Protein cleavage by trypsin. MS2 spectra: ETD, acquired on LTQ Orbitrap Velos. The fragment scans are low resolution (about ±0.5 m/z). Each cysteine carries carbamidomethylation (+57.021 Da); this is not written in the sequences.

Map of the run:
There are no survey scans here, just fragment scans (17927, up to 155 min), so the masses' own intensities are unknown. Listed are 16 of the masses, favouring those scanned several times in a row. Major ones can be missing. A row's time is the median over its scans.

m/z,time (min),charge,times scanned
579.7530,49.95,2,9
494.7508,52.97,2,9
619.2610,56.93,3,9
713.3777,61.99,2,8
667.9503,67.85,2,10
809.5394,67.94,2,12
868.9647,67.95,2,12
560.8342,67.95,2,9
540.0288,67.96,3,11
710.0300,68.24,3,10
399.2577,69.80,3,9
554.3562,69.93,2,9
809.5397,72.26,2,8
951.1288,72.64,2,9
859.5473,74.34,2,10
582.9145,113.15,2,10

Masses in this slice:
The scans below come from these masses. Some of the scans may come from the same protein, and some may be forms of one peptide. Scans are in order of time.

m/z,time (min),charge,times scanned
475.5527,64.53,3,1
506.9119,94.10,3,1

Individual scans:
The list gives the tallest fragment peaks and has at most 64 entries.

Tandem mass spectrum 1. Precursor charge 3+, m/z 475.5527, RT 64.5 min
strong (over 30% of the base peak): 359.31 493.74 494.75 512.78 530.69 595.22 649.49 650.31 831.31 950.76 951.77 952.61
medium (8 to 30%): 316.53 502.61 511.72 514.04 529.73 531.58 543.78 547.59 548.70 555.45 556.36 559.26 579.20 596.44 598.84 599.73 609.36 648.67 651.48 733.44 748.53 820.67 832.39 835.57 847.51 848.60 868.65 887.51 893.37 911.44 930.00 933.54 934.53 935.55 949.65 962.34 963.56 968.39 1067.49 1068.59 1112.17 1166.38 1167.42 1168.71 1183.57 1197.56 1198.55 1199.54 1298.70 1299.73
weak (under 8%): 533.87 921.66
Candidate: (pyro)-QTSFDDHHVDIK
Confidence in the match: 99%
Other possibilities: none
Ion assignments: 359.31 z3+; 555.45 z9++; 579.20 c5+; 595.22 z5+; 598.84 z10++; 649.49 z11++; 831.31 c7+; 847.51 z7+; 962.34 z8+; 968.39 c8+; 1067.49 c9+

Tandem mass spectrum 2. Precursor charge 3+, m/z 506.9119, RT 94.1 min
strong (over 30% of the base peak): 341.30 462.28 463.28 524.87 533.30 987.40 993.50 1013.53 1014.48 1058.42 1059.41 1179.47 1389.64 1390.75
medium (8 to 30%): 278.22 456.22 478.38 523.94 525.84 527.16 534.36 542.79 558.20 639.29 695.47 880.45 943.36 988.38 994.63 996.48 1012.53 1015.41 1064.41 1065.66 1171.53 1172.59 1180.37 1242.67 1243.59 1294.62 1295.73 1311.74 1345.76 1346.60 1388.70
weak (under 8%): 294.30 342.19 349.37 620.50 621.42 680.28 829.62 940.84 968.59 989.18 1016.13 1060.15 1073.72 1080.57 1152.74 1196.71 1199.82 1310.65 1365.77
Candidate: HADDAEPFSALAFK
Confidence in the match: 99%
Other possibilities: none
Ion assignments: 278.22 z2+; 341.30 c3+; 456.22 c4+; 462.28 z4+; 527.16 c5+; 533.30 z5+; 695.47 c13++; 987.40 c9+; 993.50 z9+; 1058.42 c10+; 1064.41 z10+; 1171.53 c11+; 1179.47 z11+; 1242.67 c12+; 1294.62 z12+; 1365.77 z13+; 1389.64 c13+

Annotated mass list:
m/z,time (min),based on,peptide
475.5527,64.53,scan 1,(pyro)-QTSFDDHHVDIK
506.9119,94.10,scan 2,HADDAEPFSALAFK